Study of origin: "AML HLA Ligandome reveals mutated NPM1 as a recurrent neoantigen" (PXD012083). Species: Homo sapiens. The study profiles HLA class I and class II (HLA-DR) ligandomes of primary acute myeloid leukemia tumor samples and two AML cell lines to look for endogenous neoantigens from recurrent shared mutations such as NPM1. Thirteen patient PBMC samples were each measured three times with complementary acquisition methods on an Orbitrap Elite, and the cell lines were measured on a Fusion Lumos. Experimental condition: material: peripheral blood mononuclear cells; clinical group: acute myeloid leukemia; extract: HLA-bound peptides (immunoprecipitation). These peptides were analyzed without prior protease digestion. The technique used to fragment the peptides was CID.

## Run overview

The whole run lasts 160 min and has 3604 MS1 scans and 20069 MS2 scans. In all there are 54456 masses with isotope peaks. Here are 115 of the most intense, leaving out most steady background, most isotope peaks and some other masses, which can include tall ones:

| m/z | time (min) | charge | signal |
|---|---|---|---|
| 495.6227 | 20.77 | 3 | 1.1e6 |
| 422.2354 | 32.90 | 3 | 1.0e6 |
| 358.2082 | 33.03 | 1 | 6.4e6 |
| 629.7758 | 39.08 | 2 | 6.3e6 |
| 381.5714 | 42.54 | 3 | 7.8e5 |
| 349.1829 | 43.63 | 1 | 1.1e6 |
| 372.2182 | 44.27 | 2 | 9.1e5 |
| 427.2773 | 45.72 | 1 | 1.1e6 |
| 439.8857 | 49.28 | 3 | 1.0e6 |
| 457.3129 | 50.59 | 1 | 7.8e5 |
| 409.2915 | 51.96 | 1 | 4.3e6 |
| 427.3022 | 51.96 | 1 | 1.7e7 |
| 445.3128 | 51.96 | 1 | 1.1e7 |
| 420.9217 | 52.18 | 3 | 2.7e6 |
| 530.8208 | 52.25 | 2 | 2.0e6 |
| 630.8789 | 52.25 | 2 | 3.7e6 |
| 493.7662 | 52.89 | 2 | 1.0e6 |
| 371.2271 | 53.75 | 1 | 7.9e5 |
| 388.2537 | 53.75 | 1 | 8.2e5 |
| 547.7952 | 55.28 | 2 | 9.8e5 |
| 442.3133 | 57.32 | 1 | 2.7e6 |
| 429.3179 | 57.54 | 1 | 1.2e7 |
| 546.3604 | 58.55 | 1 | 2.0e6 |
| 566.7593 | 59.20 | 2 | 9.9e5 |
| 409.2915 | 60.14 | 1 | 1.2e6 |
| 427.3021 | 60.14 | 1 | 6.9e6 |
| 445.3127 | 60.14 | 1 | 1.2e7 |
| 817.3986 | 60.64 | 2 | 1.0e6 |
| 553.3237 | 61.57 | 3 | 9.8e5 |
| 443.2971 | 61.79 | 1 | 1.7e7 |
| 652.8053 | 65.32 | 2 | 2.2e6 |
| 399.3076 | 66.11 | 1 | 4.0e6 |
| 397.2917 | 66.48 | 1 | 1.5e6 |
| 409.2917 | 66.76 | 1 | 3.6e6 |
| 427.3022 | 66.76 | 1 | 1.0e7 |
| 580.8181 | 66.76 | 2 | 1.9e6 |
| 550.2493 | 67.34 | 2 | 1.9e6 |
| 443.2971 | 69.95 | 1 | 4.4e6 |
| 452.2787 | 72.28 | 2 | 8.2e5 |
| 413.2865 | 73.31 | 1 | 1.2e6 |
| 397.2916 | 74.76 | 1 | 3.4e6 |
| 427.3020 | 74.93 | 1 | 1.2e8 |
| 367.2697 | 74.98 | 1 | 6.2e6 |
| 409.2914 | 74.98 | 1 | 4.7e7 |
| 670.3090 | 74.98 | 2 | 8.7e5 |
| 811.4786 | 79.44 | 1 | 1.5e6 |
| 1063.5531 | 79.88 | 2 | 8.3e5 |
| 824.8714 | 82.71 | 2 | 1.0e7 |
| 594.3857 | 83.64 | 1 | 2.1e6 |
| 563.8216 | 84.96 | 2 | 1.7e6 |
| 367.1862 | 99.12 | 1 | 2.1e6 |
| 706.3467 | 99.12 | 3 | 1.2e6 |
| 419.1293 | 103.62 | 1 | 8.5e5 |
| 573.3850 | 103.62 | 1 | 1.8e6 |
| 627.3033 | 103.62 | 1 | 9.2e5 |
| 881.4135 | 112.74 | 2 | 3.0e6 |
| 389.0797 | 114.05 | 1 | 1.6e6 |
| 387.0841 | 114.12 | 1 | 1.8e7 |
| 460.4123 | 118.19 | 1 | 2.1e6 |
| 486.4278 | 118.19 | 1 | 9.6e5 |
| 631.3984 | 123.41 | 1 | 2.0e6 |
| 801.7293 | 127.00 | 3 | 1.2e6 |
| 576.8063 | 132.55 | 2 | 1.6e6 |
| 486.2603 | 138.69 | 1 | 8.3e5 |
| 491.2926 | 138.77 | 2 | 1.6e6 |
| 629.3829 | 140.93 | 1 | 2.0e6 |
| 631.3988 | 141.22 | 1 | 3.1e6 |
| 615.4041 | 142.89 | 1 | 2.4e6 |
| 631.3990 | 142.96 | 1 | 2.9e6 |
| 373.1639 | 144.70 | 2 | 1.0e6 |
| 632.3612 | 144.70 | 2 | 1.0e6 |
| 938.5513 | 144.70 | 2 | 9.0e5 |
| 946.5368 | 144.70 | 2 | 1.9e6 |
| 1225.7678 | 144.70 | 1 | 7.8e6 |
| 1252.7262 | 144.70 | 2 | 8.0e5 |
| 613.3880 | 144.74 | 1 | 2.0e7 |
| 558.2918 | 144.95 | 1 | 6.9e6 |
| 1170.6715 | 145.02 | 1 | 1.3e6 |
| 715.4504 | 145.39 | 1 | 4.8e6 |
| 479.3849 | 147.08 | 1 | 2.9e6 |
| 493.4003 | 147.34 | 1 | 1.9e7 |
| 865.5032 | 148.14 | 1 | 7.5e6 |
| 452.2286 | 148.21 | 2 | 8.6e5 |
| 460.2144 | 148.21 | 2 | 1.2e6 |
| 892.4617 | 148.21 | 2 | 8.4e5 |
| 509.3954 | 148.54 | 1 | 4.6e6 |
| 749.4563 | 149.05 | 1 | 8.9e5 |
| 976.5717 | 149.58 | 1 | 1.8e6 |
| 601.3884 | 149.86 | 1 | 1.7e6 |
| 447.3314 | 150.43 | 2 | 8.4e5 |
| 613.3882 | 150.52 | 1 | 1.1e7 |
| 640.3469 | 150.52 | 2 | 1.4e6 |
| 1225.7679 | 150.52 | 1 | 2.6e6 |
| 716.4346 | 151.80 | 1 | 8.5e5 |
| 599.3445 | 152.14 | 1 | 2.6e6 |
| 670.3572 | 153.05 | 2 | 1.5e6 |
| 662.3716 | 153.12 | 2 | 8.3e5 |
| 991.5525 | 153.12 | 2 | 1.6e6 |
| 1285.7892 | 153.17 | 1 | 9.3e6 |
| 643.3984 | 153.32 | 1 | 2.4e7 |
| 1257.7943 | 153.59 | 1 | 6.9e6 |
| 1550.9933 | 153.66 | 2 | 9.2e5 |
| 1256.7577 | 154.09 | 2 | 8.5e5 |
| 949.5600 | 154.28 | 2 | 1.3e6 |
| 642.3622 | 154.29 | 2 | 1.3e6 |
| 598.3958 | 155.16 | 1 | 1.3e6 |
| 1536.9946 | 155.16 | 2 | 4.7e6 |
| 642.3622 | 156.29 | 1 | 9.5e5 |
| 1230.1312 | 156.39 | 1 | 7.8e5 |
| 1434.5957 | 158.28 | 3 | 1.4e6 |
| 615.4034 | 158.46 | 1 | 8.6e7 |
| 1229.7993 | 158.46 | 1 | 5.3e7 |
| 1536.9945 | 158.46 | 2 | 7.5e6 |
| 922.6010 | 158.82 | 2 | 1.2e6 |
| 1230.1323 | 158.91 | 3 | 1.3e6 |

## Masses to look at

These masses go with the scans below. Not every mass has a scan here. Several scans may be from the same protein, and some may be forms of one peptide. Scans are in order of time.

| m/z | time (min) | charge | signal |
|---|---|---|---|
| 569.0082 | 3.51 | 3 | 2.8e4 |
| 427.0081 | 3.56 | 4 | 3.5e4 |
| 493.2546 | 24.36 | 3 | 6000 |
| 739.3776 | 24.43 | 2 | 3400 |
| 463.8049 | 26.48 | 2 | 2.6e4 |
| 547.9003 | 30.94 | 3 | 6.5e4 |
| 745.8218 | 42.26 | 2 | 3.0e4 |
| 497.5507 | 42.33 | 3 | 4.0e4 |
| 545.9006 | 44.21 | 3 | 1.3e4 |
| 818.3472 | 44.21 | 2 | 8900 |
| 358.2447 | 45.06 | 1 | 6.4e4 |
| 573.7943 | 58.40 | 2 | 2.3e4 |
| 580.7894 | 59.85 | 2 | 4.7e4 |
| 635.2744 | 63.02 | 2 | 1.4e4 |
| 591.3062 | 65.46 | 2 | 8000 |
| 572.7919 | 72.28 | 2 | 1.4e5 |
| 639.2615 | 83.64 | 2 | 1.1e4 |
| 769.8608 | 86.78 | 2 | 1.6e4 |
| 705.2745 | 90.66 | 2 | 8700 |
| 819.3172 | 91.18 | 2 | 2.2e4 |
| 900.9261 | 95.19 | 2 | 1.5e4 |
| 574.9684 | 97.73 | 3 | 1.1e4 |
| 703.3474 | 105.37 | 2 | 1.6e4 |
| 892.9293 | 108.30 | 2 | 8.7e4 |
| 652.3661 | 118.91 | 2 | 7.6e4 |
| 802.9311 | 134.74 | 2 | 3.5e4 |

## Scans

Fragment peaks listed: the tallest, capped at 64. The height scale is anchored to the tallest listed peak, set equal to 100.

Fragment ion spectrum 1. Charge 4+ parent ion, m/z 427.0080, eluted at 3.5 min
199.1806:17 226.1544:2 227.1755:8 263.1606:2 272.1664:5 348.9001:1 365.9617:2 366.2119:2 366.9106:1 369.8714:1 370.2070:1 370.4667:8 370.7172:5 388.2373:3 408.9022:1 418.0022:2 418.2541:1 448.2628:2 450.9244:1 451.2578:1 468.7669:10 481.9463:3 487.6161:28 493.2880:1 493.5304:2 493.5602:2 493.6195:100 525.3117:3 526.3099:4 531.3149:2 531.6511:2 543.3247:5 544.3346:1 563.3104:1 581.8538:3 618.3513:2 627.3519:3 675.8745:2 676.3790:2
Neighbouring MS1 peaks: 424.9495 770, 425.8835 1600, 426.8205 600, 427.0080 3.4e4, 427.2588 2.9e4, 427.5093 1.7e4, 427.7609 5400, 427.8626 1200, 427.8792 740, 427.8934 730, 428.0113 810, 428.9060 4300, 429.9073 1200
Ranked matches:
#1 LLPKKTESHKPGKNK | 90%
Annotation: a_2 at 199.1806, int PK at 226.1544, b_2 at 227.1755, y_5++ at 272.1664, y_13++++ at 370.4667, y_13++++ M+1 at 370.7172, b_10+++ at 388.2373, y_8++ at 448.2628, y_13+++ at 493.6195, y_14+++ at 531.3149, y_14+++ M+1 at 531.6511, y_5 at 543.3247, y_10++ at 563.3104, b_10++ at 581.8538, y_11-H2O++ at 618.3513, y_11++ at 627.3519

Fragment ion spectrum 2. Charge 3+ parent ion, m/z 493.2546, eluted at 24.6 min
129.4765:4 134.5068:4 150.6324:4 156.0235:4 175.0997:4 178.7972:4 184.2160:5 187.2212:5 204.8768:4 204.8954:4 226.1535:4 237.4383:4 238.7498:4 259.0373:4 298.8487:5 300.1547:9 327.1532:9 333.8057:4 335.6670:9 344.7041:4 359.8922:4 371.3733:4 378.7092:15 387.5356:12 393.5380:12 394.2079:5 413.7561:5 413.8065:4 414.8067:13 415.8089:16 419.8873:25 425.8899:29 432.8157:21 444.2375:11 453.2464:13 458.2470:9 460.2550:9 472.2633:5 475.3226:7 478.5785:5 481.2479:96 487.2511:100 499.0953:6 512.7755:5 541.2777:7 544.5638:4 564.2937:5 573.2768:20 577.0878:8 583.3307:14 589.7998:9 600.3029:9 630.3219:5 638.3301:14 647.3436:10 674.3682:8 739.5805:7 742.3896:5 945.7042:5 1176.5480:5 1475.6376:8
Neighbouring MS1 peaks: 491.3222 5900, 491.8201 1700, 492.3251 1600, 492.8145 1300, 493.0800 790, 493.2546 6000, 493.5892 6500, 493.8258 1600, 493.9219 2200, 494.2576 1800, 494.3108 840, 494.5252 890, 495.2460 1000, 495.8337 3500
Ranked matches:
#1 GNSRSAPPTRGPPPS | 90%
Annotation: y_3 at 300.1547, b_7-NH3++ at 327.1532, b_7++ at 335.6670, y_9-H2O++ at 444.2375, y_9++ at 453.2464, precursor-H2O+++ at 487.2511, b_11++ at 541.2777, b_6 at 573.2768, b_12++ at 589.7998, b_13++ at 638.3301

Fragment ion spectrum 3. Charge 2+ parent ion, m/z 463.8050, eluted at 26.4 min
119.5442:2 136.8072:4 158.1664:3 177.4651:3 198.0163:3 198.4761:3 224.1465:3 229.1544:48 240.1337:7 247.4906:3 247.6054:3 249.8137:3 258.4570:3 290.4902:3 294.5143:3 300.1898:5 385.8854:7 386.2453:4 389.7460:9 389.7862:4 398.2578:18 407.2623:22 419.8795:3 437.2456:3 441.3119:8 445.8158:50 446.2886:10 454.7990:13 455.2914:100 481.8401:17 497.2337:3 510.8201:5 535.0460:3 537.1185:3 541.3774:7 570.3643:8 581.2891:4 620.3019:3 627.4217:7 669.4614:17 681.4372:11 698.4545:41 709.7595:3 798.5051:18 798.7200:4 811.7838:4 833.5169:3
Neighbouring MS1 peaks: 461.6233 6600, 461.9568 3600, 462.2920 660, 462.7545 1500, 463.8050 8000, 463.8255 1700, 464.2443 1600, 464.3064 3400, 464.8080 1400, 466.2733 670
Ranked matches:
#1 KEKKLAPI | 99%
Annotation: y_2 at 229.1544, b_2-H2O at 240.1337, y_3 at 300.1898, b_3 at 386.2453, b_7-NH3++ at 389.7460, b_7++ at 398.2578, precursor-H2O++ at 454.7990, precursor-NH3++ at 455.2914, y_5 at 541.3774, b_5 at 627.4217, y_6 at 669.4614, b_6-NH3 at 681.4372, b_6 at 698.4545, y_7 at 798.5051

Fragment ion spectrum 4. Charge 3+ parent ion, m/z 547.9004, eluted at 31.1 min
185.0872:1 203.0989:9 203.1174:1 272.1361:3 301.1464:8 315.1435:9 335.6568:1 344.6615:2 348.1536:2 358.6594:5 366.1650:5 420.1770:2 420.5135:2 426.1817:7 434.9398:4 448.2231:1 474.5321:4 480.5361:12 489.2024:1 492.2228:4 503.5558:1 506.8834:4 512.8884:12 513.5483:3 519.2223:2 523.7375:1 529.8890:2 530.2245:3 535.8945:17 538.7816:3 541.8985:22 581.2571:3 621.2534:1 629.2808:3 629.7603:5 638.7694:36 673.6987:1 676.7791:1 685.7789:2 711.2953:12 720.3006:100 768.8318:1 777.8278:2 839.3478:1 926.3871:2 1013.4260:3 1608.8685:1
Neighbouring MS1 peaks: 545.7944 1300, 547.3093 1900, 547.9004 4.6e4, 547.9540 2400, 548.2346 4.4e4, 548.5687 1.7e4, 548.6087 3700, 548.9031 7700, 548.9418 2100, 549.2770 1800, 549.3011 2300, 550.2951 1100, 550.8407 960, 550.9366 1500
Ranked matches:
#1 RDYGHSSSRDDYPS | 99%
Annotation: y_2 at 203.0989, b_2 at 272.1361, b_5++ at 315.1435, y_3-H2O at 348.1536, b_6++ at 358.6594, y_3 at 366.1650, y_7++ at 420.1770, b_4 at 492.2228, b_9++ at 523.7375, precursor-H2O+++ at 541.8985, b_10++ at 581.2571, b_5 at 629.2808, b_11-H2O++ at 629.7603, b_11++ at 638.7694, y_12-H2O++ at 676.7791, y_12++ at 685.7789, b_12-H2O++ at 711.2953, b_12++ at 720.3006, b_13++ at 768.8318, y_7 at 839.3478, y_8 at 926.3871, y_9 at 1013.4260

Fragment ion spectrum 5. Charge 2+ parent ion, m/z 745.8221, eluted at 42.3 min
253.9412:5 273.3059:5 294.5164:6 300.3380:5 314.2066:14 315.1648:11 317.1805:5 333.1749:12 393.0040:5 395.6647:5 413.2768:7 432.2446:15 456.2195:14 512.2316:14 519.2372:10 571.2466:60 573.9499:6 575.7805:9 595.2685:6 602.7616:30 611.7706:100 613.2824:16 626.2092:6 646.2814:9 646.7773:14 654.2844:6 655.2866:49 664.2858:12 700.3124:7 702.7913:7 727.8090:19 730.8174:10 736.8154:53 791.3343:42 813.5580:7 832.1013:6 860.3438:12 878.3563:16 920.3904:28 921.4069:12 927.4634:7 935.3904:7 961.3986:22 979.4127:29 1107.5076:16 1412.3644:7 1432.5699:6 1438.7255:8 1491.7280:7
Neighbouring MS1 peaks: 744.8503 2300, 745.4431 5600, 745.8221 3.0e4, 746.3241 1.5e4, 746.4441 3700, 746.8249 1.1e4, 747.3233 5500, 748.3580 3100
Ranked matches:
#1 SPRDDGYSTKDSY | 99%
Annotation: int STK at 317.1805, b_4 at 456.2195, y_4 at 512.2316, b_5 at 571.2466, y_5-H2O at 595.2685, b_11-H2O++ at 602.7616, b_11++ at 611.7706, y_5 at 613.2824, b_12-H2O++ at 646.2814, b_12-NH3++ at 646.7773, b_12++ at 655.2866, y_6 at 700.3124, precursor-H2O++ at 736.8154, b_7 at 791.3343, b_8-H2O at 860.3438, b_8 at 878.3563, y_8 at 920.3904, b_9-H2O at 961.3986, b_9 at 979.4127, b_10 at 1107.5076

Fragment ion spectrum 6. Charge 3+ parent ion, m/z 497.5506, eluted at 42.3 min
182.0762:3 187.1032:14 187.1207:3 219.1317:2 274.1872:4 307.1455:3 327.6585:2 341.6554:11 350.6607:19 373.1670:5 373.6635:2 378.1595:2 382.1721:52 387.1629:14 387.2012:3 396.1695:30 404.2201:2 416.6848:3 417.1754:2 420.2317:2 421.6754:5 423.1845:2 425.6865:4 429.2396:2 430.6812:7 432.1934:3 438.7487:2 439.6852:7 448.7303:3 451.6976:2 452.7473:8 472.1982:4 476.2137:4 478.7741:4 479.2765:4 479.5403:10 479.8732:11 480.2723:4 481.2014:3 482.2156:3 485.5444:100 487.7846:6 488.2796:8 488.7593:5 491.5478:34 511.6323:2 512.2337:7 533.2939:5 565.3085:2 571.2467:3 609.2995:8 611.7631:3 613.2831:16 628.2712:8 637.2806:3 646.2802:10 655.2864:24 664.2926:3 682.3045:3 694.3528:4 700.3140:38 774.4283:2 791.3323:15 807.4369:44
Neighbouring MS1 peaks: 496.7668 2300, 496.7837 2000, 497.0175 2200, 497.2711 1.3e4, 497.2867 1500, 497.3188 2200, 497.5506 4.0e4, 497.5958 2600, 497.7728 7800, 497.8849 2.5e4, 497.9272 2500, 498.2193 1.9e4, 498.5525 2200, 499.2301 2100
The same neutral mass as scan 5, at another charge and at about the same time. Shared peaks include scan 5's b_5, b_7, b_12++, y_4, y_5 and y_6.
Ranked matches:
#1 SPRDDGYSTKDSY | 99%
Annotation: y_5++ at 307.1455, y_6-H2O++ at 341.6554, y_6++ at 350.6607, b_7-H2O++ at 387.1629, b_7++ at 396.1695, y_7-H2O++ at 423.1845, b_8-H2O++ at 430.6812, y_7++ at 432.1934, b_8++ at 439.6852, y_8-H2O++ at 451.6976, b_9-H2O++ at 481.2014, precursor-H2O+++ at 491.5478, y_4 at 512.2337, b_5 at 571.2467, y_5 at 613.2831, b_6 at 628.2712, b_12-H2O++ at 646.2802, b_12++ at 655.2864, y_6-H2O at 682.3045, y_6 at 700.3140, b_7 at 791.3323

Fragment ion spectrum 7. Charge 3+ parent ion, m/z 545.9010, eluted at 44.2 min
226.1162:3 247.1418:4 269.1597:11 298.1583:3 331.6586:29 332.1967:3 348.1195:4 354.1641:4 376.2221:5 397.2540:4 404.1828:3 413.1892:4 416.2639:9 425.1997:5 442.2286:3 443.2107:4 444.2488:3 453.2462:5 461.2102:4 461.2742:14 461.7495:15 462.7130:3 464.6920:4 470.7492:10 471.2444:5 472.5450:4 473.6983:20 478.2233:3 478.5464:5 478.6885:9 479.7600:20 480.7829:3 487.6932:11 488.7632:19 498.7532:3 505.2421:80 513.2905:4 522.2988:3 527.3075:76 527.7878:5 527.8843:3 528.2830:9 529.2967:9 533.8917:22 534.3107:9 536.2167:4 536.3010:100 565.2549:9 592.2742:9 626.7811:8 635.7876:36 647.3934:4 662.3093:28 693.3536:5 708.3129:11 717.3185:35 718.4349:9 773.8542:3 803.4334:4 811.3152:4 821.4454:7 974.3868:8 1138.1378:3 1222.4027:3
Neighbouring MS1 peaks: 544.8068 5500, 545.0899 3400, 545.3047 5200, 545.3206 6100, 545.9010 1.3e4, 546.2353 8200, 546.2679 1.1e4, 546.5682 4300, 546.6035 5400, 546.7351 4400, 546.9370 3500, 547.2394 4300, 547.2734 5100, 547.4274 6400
Ranked matches:
#1 DSYSSRDYPSSRDT | 99%
Annotation: y_6++ at 331.6586, b_3-H2O at 348.1195, y_7-H2O++ at 404.1828, y_7++ at 413.1892, y_4 at 478.2233, y_12+++ at 478.5464, b_8-H2O++ at 478.6885, b_8++ at 487.6932, b_9++ at 536.2167, y_5 at 565.2549, y_10++ at 592.2742, y_11-H2O++ at 626.7811, y_11++ at 635.7876, y_6 at 662.3093, y_12-H2O++ at 708.3129, y_12++ at 717.3185, b_7 at 811.3152, b_8 at 974.3868

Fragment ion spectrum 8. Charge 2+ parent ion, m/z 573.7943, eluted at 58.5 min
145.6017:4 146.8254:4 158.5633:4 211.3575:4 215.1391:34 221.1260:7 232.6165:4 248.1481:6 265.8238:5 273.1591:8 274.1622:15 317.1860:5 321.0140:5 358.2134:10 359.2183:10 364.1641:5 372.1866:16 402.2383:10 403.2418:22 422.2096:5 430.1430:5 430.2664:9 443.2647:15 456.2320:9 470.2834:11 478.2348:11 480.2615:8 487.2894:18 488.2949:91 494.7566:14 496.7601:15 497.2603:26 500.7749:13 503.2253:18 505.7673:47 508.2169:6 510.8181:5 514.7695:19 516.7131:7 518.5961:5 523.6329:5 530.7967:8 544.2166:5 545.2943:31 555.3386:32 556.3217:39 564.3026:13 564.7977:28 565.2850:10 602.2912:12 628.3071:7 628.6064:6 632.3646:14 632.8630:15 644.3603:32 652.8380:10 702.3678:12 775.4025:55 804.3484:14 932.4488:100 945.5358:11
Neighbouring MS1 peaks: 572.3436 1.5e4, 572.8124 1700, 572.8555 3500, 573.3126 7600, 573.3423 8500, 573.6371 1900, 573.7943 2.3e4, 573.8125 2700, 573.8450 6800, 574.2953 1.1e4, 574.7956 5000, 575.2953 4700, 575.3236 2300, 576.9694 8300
Ranked matches:
#1 SANVMVDSKPV | 99%
Annotation: y_2 at 215.1391, b_4 at 372.1866, y_4 at 430.2664, y_9++ at 494.7566, b_5 at 503.2253, y_5 at 545.2943, precursor-H2O++ at 564.7977, precursor-NH3++ at 565.2850, b_6 at 602.2912, y_6 at 644.3603, y_7 at 775.4025, b_8 at 804.3484, b_9 at 932.4488

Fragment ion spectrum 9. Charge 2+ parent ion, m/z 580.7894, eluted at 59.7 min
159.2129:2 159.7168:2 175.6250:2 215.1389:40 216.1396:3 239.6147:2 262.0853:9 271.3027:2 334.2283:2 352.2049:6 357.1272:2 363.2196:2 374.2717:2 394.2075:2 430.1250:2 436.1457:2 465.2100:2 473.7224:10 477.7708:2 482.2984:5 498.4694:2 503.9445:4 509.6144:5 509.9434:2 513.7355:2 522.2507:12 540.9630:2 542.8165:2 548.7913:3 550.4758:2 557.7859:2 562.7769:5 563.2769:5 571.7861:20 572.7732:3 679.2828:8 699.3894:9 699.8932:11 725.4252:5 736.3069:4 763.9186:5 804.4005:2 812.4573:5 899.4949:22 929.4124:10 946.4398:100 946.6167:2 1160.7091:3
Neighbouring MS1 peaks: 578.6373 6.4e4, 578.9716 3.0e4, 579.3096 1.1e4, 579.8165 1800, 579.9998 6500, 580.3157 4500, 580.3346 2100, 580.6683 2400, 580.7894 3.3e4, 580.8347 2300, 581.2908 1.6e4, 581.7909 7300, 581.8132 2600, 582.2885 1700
Ranked matches:
#1 NM[Oxidation]SSSRGPLPV | 99%
Annotation: y_2 at 215.1389, y_2 M+1 at 216.1396, b_2 at 262.0853, y_7++ at 363.2196, b_4 at 436.1457, b_9-NH3++ at 465.2100, b_9++ at 473.7224, y_5 at 482.2984, b_10-NH3++ at 513.7355, b_10++ at 522.2507, precursor-CH4SO++ at 548.7913, precursor-H2O++ at 571.7861, b_6 at 679.2828, y_7 at 725.4252, b_7 at 736.3069, y_8 at 812.4573, y_9 at 899.4949, b_9-NH3 at 929.4124, b_9 at 946.4398

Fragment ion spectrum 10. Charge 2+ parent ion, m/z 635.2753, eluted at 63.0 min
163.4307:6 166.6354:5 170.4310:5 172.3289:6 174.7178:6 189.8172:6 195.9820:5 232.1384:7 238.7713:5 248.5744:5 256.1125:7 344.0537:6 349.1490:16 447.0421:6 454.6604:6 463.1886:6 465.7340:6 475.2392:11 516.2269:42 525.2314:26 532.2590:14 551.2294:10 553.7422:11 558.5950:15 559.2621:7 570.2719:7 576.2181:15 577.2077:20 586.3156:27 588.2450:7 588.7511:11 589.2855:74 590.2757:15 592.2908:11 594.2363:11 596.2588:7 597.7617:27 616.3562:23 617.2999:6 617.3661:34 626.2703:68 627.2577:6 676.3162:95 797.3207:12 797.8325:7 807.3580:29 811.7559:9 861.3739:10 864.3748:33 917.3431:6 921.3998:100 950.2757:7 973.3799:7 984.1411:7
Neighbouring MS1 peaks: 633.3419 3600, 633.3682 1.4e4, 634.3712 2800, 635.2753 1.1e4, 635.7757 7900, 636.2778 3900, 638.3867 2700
Ranked matches:
#1 YGQGGMSGGGWRG | 99%
Annotation: y_2 at 232.1384, b_3 at 349.1490, b_5 at 463.1886, y_4 at 475.2392, y_11-H2O++ at 516.2269, y_11++ at 525.2314, y_5 at 532.2590, y_12++ at 553.7422, b_6-H2O at 576.2181, b_6-NH3 at 577.2077, b_12-H2O++ at 588.7511, y_6 at 589.2855, b_6 at 594.2363, b_12++ at 597.7617, precursor-H2O++ at 626.2703, y_7 at 676.3162, y_8 at 807.3580, y_9 at 864.3748, y_10 at 921.3998

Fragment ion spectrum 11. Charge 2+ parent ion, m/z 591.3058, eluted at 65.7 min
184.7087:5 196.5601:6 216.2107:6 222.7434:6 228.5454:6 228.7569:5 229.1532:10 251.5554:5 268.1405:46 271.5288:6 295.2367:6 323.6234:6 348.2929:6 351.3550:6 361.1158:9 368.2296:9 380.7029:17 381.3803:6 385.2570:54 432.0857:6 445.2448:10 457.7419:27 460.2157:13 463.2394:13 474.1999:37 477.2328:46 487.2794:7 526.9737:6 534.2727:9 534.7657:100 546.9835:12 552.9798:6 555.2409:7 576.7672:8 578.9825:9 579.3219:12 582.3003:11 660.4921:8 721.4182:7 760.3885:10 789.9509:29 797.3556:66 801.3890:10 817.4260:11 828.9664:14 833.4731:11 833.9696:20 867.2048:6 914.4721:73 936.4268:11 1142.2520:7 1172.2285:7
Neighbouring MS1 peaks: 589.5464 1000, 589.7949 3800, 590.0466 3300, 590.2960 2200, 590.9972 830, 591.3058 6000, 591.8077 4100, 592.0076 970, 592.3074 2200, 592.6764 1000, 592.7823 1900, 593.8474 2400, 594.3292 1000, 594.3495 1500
Ranked matches:
#1 [Gln->pyro-Glu]-QRPGPYDRPI | 99%
Annotation: y_2 at 229.1532, b_2 at 268.1405, y_3-NH3 at 368.2296, y_6++ at 380.7029, y_3 at 385.2570, y_8++ at 457.7419, b_8++ at 477.2328, precursor-H2O++ at 582.3003, y_6 at 760.3885, b_7 at 797.3556, y_7 at 817.4260, y_8 at 914.4721, b_8-NH3 at 936.4268

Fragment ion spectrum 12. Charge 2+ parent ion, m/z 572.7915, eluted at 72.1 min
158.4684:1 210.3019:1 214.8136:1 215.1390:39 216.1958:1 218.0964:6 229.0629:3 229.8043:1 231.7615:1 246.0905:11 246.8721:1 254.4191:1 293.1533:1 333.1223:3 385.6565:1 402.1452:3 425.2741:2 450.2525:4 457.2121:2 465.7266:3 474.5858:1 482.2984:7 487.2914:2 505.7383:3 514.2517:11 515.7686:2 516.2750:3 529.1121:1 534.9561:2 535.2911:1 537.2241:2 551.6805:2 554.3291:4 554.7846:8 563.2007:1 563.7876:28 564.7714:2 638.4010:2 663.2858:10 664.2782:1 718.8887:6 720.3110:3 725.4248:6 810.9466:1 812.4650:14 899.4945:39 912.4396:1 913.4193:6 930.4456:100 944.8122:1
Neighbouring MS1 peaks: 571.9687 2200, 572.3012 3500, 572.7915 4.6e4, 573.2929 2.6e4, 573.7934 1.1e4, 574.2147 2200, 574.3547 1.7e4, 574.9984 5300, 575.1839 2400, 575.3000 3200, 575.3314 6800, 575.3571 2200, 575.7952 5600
Relative to scan 9, the neutral mass is about 16.00 Da lighter. Recurring here: scan 9's y_2, y_5, y_7, y_8 and y_9. Shifted by that mass, divided by the ion's charge: scan 9's b_2 to 246.0905, b_6 to 663.2858, b_7 to 720.3110, b_9 to 930.4456, b_9++ to 465.7266.
Ranked matches:
#1 NMSSSRGPLPV | 99%
Annotation: y_2 at 215.1390, a_2 at 218.0964, b_2-NH3 at 229.0629, b_2 at 246.0905, b_3 at 333.1223, b_4-H2O at 402.1452, y_4 at 425.2741, y_9++ at 450.2525, b_9-NH3++ at 457.2121, b_9++ at 465.7266, y_5 at 482.2984, b_10-NH3++ at 505.7383, b_10++ at 514.2517, y_10++ at 515.7686, precursor-H2O++ at 563.7876, y_6 at 638.4010, b_6 at 663.2858, b_7 at 720.3110, y_7 at 725.4248, y_8 at 812.4650, y_9 at 899.4945, b_9-H2O at 912.4396, b_9-NH3 at 913.4193, b_9 at 930.4456

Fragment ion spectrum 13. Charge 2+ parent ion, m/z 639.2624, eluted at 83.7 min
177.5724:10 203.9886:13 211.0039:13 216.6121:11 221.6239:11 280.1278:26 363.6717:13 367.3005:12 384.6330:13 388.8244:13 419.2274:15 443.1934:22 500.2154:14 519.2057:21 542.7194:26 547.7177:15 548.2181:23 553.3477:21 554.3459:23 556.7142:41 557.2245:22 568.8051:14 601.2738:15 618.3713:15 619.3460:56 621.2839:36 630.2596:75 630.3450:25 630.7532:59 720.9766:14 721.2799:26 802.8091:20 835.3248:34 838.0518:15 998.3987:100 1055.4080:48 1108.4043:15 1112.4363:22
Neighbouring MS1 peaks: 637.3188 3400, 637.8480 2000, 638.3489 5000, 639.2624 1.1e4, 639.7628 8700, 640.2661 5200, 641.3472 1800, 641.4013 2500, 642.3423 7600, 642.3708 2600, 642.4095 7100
Ranked matches:
#1 RGGDGYDGGYGGF | 99%
Annotation: y_3 at 280.1278, b_5 at 443.1934, y_5 at 500.2154, b_11-H2O++ at 519.2057, b_12-H2O++ at 547.7177, b_12-NH3++ at 548.2181, b_12++ at 556.7142, y_6 at 557.2245, precursor-H2O++ at 630.2596, precursor-NH3++ at 630.7532, b_7 at 721.2799, b_9 at 835.3248, b_10 at 998.3987, b_11 at 1055.4080, b_12 at 1112.4363

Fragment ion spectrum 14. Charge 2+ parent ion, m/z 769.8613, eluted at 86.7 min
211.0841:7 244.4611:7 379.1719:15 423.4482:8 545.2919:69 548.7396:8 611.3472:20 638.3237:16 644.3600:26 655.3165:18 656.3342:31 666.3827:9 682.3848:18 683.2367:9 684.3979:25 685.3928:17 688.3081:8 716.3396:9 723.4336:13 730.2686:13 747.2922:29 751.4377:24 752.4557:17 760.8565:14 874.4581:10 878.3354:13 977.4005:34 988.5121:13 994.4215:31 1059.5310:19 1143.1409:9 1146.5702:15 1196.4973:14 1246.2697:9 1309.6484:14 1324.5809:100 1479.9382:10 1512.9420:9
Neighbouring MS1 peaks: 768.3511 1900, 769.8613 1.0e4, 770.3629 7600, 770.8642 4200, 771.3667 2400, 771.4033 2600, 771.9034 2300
Against scan 8, this peptide measures about 392.13 Da heavier. Recurring here: that scan's y_5 and y_6. Shifted by that mass: scan 8's b_6 to 994.4215 (b_9 here), b_8 to 1196.4973 (b_11 here), b_9 to 1324.5809 (b_12 here).
Ranked matches:
#1 DNYSANVMVDSKPV | 99%
Annotation: y_5 at 545.2919, y_6 at 644.3600, y_12++ at 655.3165, b_7-NH3 at 747.2922, precursor-H2O++ at 760.8565, y_8 at 874.4581, b_8-NH3 at 878.3354, b_9-NH3 at 977.4005, y_9 at 988.5121, b_9 at 994.4215, y_10 at 1059.5310, y_11 at 1146.5702, b_11 at 1196.4973, y_12 at 1309.6484, b_12 at 1324.5809

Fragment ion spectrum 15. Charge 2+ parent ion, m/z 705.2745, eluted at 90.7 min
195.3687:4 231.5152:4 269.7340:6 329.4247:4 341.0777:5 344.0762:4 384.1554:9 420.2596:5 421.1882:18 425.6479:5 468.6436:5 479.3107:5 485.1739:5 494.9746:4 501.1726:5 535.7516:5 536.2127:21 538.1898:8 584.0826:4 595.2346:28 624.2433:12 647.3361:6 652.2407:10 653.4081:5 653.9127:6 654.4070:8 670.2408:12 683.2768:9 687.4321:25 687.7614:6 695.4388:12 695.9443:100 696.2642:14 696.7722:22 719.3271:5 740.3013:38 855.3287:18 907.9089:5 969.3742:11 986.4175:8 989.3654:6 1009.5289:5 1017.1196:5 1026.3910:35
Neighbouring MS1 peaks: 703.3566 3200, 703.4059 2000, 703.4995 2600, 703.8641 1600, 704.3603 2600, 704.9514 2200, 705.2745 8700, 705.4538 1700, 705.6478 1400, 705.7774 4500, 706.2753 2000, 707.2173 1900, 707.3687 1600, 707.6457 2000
Ranked matches:
#1 YGYGNDGFDDRM | 99%
Annotation: b_3 at 384.1554, y_3 at 421.1882, y_4 at 536.2127, b_5-NH3 at 538.1898, y_10++ at 595.2346, b_6-H2O at 652.2407, b_6 at 670.2408, y_5 at 683.2768, precursor-H2O++ at 696.2642, precursor-H2O++ M+1 at 696.7722, y_6 at 740.3013, y_7 at 855.3287, y_8 at 969.3742, b_9 at 989.3654, y_9 at 1026.3910

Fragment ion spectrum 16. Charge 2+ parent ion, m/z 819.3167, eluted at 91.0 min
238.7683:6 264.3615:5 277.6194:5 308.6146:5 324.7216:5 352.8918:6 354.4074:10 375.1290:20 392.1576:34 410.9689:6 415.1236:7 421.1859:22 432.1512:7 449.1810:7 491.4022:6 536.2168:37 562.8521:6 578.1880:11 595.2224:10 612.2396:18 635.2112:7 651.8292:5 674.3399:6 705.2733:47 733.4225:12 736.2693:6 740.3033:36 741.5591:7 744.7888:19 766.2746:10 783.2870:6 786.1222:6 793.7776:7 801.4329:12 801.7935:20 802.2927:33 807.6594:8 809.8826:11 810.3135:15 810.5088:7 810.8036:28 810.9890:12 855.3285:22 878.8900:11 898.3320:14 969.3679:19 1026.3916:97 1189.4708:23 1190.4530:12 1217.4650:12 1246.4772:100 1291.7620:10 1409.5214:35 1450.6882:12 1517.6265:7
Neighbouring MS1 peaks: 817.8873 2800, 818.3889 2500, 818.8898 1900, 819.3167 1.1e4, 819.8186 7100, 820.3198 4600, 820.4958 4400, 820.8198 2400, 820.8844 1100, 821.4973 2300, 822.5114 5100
Compared with scan 15, this peptide measures about 228.08 Da heavier. Shared peaks include that scan's y_3, y_4, y_6, y_7, y_8, y_9 and y_10++. Moved by the same mass: scan 15's b_3 to 612.2396 (b_5 here), b_6 to 898.3320 (b_8 here), b_9 to 1217.4650 (b_11 here).
Ranked matches:
#1 NNYGYGNDGFDDRM | 99%
Annotation: b_3-NH3 at 375.1290, b_3 at 392.1576, y_3 at 421.1859, b_4-NH3 at 432.1512, b_4 at 449.1810, y_4 at 536.2168, y_10++ at 595.2224, b_5 at 612.2396, y_12++ at 705.2733, b_13-NH3++ at 736.2693, y_6 at 740.3033, b_13++ at 744.7888, b_7-NH3 at 766.2746, precursor-H2O++ at 810.3135, precursor-NH3++ at 810.8036, y_7 at 855.3285, b_8 at 898.3320, y_8 at 969.3679, y_9 at 1026.3916, y_10 at 1189.4708, b_11 at 1217.4650, y_11 at 1246.4772, y_12 at 1409.5214

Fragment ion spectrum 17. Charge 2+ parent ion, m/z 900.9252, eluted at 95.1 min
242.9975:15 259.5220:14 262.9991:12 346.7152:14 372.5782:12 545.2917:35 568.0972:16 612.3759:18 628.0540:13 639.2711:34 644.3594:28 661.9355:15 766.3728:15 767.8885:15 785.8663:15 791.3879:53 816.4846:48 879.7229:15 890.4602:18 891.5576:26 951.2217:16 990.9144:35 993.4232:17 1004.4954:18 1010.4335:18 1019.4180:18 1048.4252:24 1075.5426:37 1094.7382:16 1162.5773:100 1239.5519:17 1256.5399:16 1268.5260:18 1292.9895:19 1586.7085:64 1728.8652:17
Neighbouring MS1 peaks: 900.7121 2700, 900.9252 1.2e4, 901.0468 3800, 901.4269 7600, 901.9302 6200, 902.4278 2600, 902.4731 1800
Against scan 14, this peptide measures about 262.13 Da heavier. Shared peaks include that scan's y_5 and y_6. Moved by the same mass: that scan's b_9 to 1256.5399 (b_11 here), b_12 to 1586.7085 (b_14 here).
Ranked matches:
#1 VFDNYSANVM[Oxidation]VDSKPV | 99%
Annotation: y_5 at 545.2917, b_5 at 639.2711, y_6 at 644.3594, y_7 at 791.3879, y_8 at 890.4602, b_9-NH3 at 993.4232, y_9 at 1004.4954, b_9 at 1010.4335, y_10 at 1075.5426, y_11 at 1162.5773, b_11-NH3 at 1239.5519, b_11 at 1256.5399, b_14 at 1586.7085

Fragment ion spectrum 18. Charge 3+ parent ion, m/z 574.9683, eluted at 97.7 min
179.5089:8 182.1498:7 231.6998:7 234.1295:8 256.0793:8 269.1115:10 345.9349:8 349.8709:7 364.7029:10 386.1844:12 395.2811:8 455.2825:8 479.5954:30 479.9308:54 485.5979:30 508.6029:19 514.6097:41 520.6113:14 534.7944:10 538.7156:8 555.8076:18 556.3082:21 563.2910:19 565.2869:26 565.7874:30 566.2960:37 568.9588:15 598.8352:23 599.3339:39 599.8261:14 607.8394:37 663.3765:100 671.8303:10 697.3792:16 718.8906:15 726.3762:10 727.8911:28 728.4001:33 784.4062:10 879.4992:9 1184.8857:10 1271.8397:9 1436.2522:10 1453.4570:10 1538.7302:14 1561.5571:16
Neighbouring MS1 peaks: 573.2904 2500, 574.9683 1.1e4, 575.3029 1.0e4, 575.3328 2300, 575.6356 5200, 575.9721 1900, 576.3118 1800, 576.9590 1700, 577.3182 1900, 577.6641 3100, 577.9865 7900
Ranked matches:
#1 RDWLRVVANSKESY | 90%
Annotation: y_2 at 269.1115, b_9++ at 555.8076, b_9++ M+1 at 556.3082, precursor-H2O+++ at 568.9588, b_10++ at 599.3339, b_11++ at 663.3765, b_12-H2O++ at 718.8906, y_12++ at 726.3762, b_12++ at 727.8911

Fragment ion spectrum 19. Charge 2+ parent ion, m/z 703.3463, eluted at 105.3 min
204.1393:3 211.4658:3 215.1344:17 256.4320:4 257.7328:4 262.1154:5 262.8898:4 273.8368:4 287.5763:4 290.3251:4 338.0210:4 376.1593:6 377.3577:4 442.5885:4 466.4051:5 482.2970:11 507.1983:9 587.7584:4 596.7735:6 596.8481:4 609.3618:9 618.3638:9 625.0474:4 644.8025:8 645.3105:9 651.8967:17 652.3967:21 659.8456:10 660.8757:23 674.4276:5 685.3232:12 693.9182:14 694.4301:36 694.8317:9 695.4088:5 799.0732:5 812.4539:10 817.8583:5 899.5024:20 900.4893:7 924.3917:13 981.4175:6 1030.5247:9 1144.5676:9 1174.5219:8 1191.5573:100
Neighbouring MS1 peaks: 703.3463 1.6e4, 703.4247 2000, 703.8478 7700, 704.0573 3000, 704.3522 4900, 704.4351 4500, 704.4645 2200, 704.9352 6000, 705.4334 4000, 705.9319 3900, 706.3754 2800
Relative to scan 12, the neutral mass is about 261.11 Da heavier. The peaks in common include scan 12's y_2, y_5, y_8 and y_9. Moved by the same mass, divided by the ion's charge: scan 12's b_2 to 507.1983 (b_4 here), b_6 to 924.3917 (b_8 here), b_7 to 981.4175 (b_9 here), b_9 to 1191.5573 (b_11 here), b_10++ to 644.8025 (b_12++ here).
Ranked matches:
#1 NFNMSSSRGPLPV | 99%
Annotation: y_2 at 215.1344, b_2 at 262.1154, b_3 at 376.1593, y_5 at 482.2970, b_4 at 507.1983, b_11-NH3++ at 587.7584, b_12++ at 644.8025, precursor-NH3++ at 694.8317, y_8 at 812.4539, y_9 at 899.5024, b_8 at 924.3917, b_9 at 981.4175, y_10 at 1030.5247, y_11 at 1144.5676, b_11-NH3 at 1174.5219, b_11 at 1191.5573

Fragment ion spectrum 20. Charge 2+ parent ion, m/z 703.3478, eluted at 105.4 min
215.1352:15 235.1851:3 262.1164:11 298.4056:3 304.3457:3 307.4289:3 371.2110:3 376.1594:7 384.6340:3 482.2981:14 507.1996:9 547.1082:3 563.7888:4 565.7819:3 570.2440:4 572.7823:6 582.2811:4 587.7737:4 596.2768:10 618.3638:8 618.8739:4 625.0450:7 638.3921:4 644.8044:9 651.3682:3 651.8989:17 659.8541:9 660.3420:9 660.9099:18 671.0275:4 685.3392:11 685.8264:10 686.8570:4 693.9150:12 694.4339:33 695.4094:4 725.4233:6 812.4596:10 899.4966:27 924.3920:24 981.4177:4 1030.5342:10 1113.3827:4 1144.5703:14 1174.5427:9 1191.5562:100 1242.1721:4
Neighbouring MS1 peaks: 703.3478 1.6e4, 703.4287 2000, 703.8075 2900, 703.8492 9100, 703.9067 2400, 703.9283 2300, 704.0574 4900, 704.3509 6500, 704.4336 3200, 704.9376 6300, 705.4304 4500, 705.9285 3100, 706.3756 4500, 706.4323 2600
Same precursor as scan 19 and at about the same time. The peaks in common include scan 19's b_11, b_12++, y_2, y_5, y_8, y_9, y_10 and y_11.
Ranked matches:
#1 NFNMSSSRGPLPV | 99%
Annotation: y_2 at 215.1352, b_2 at 262.1164, b_3 at 376.1594, y_5 at 482.2981, b_4 at 507.1996, y_11-H2O++ at 563.7888, y_11++ at 572.7823, b_11-NH3++ at 587.7737, b_11++ at 596.2768, y_6 at 638.3921, b_12++ at 644.8044, y_7 at 725.4233, y_8 at 812.4596, y_9 at 899.4966, b_8 at 924.3920, b_9 at 981.4177, y_10 at 1030.5342, y_11 at 1144.5703, b_11-NH3 at 1174.5427, b_11 at 1191.5562

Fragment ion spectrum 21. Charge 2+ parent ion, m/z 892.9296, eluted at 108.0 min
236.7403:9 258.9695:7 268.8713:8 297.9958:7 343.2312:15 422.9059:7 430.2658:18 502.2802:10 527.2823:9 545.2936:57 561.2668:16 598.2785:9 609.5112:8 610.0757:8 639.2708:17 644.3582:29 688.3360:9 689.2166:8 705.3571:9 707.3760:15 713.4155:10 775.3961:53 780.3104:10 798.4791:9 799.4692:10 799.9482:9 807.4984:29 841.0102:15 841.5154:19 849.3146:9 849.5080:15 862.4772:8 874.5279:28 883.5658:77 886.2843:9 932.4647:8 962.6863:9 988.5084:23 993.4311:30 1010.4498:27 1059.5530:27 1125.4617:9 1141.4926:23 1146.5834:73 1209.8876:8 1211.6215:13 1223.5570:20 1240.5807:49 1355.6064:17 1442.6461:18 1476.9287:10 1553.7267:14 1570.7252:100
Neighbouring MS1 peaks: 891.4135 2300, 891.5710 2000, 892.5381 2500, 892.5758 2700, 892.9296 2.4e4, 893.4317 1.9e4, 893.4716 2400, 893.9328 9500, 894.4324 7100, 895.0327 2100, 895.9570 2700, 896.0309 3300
Compared with scan 17, this peptide measures about 15.99 Da lighter. The peaks in common include scan 17's b_5, b_9, y_5 and y_6. Moved by the same mass: scan 17's b_14 to 1570.7252, y_7 to 775.3961, y_9 to 988.5084, y_10 to 1059.5530, y_11 to 1146.5834.
Ranked matches:
#1 VFDNYSANVMVDSKPV | 99%
Annotation: y_3 at 343.2312, y_4 at 430.2658, y_5-H2O at 527.2823, y_5 at 545.2936, b_5 at 639.2708, y_6 at 644.3582, y_7 at 775.3961, b_7-NH3 at 780.3104, y_9 at 988.5084, b_9-NH3 at 993.4311, b_9 at 1010.4498, y_10 at 1059.5530, b_10 at 1141.4926, y_11 at 1146.5834, b_11-NH3 at 1223.5570, b_11 at 1240.5807, b_12 at 1355.6064, b_13 at 1442.6461, b_14 at 1570.7252

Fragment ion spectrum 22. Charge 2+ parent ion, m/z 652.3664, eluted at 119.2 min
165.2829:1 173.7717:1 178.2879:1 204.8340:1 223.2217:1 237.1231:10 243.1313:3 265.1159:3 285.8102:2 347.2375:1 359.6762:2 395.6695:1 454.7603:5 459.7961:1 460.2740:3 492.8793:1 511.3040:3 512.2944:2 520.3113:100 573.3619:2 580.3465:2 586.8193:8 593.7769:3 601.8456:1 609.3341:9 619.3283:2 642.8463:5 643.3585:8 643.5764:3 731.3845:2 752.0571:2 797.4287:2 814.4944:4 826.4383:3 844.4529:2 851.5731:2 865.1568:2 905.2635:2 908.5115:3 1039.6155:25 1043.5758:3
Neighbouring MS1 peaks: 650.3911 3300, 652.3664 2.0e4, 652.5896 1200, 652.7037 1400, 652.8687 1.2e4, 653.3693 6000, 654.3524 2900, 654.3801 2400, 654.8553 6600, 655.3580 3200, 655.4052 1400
Ranked matches:
#1 TYPQGLALAKEI | 99%
Annotation: a_2 at 237.1231, y_2-H2O at 243.1313, b_2 at 265.1159, y_4 at 460.2740, y_10-H2O++ at 511.3040, y_10++ at 520.3113, y_5 at 573.3619, int PQGLAL at 580.3465, b_11++ at 586.8193, y_11++ at 601.8456, precursor-H2O++ at 643.3585, b_7 at 731.3845, y_8 at 814.4944, b_8-H2O at 826.4383, b_8 at 844.4529, y_10 at 1039.6155, b_10 at 1043.5758

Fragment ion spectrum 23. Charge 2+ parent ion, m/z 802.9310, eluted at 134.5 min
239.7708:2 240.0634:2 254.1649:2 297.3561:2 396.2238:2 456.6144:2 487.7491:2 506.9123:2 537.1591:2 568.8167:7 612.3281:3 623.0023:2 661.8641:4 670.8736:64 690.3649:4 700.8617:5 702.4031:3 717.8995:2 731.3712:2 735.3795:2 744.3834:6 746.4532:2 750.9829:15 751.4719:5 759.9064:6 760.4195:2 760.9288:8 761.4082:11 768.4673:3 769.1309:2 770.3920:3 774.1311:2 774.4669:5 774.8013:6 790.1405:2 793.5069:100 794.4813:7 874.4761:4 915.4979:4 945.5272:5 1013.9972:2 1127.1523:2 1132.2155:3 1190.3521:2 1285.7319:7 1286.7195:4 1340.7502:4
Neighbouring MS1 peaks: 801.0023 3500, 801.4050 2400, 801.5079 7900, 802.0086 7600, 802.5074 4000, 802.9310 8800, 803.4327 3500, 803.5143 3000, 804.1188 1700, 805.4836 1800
Relative to scan 22, this peptide measures about 301.13 Da heavier. The peaks in common include that scan's b_7. Shifted by that mass, divided by the ion's charge: that scan's y_4 to 761.4082 (y_7 here), y_5 to 874.4761 (y_8 here), y_10 to 1340.7502 (y_13 here), y_10++ to 670.8736 (y_13++ here).
Ranked matches:
#1 TYPQGLALAKEIDSV | 99%
Annotation: int PQGL at 396.2238, y_13-H2O++ at 661.8641, y_13++ at 670.8736, y_6 at 690.3649, b_13++ at 700.8617, b_7 at 731.3712, b_14-H2O++ at 735.3795, b_14++ at 744.3834, y_7 at 761.4082, y_8 at 874.4761, b_9 at 915.4979, y_9 at 945.5272, b_12 at 1285.7319, y_13 at 1340.7502

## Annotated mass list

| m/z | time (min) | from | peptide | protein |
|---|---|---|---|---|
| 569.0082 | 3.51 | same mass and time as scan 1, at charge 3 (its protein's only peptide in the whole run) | LLPKKTESHKPGKNK | H2AC21 (rests on one peptide) |
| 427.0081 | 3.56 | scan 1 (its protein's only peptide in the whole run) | LLPKKTESHKPGKNK | H2AC21 (rests on one peptide) |
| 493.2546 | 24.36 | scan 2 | GNSRSAPPTRGPPPS | RBMX |
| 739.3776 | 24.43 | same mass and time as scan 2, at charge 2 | GNSRSAPPTRGPPPS | RBMX |
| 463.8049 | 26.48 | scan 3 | KEKKLAPI | RAC2 |
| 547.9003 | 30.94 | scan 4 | RDYGHSSSRDDYPS | RBMX (or a close relative) |
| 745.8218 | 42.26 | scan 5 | SPRDDGYSTKDSY | RBMX (or a close relative) |
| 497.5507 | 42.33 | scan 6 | SPRDDGYSTKDSY | RBMX (or a close relative) |
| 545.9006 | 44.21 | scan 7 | DSYSSRDYPSSRDT | RBMX (or a close relative) |
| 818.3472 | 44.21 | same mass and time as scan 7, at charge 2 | DSYSSRDYPSSRDT | RBMX (or a close relative) |
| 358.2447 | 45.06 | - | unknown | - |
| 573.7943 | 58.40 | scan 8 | SANVMVDSKPV | RAC2 |
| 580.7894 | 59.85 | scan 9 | NM[Oxidation]SSSRGPLPV | RBMX (or a close relative) |
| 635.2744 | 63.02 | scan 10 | YGQGGMSGGGWRG | HNRNPH3 |
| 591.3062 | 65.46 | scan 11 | [Gln->pyro-Glu]-QRPGPYDRPI | HNRNPH3 |
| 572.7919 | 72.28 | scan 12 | NMSSSRGPLPV | RBMX (or a close relative) |
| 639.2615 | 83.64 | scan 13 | RGGDGYDGGYGGF | HNRNPH3 |
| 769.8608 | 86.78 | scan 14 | DNYSANVMVDSKPV | RAC2 |
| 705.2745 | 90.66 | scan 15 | YGYGNDGFDDRM | HNRNPH3 |
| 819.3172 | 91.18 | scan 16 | NNYGYGNDGFDDRM | HNRNPH3 |
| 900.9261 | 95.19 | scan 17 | VFDNYSANVM[Oxidation]VDSKPV | RAC2 |
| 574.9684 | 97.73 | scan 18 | RDWLRVVANSKESY | RPL22 |
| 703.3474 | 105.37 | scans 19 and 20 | NFNMSSSRGPLPV | RBMX (or a close relative) |
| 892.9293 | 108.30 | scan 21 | VFDNYSANVMVDSKPV | RAC2 |
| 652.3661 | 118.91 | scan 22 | TYPQGLALAKEI | RAC2 |
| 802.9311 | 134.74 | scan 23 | TYPQGLALAKEIDSV | RAC2 |

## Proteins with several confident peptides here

- Scans 2, 4, 5, 6, 7, 9, 12, 19 and 20: 6 peptides of RNA-binding motif protein, X chromosome (RBMX, P38159). These scans cover residues 137-149, 208-231, 244-257 and 289-303 of its 391 residues. 5 of the peptides could also come from a close relative.
- Scans 3, 8, 14, 17, 21, 22 and 23: 6 peptides of Ras-related C3 botulinum toxin substrate 2 (RAC2, P15153). These scans cover residues 36-51 and 130-152 of its 192 residues.
- Scans 10, 11, 13, 15 and 16: 5 peptides of Heterogeneous nuclear ribonucleoprotein H3 (HNRNPH3, P31942). These scans cover residues 109-118, 138-150, 157-170 and 332-344 of its 346 residues.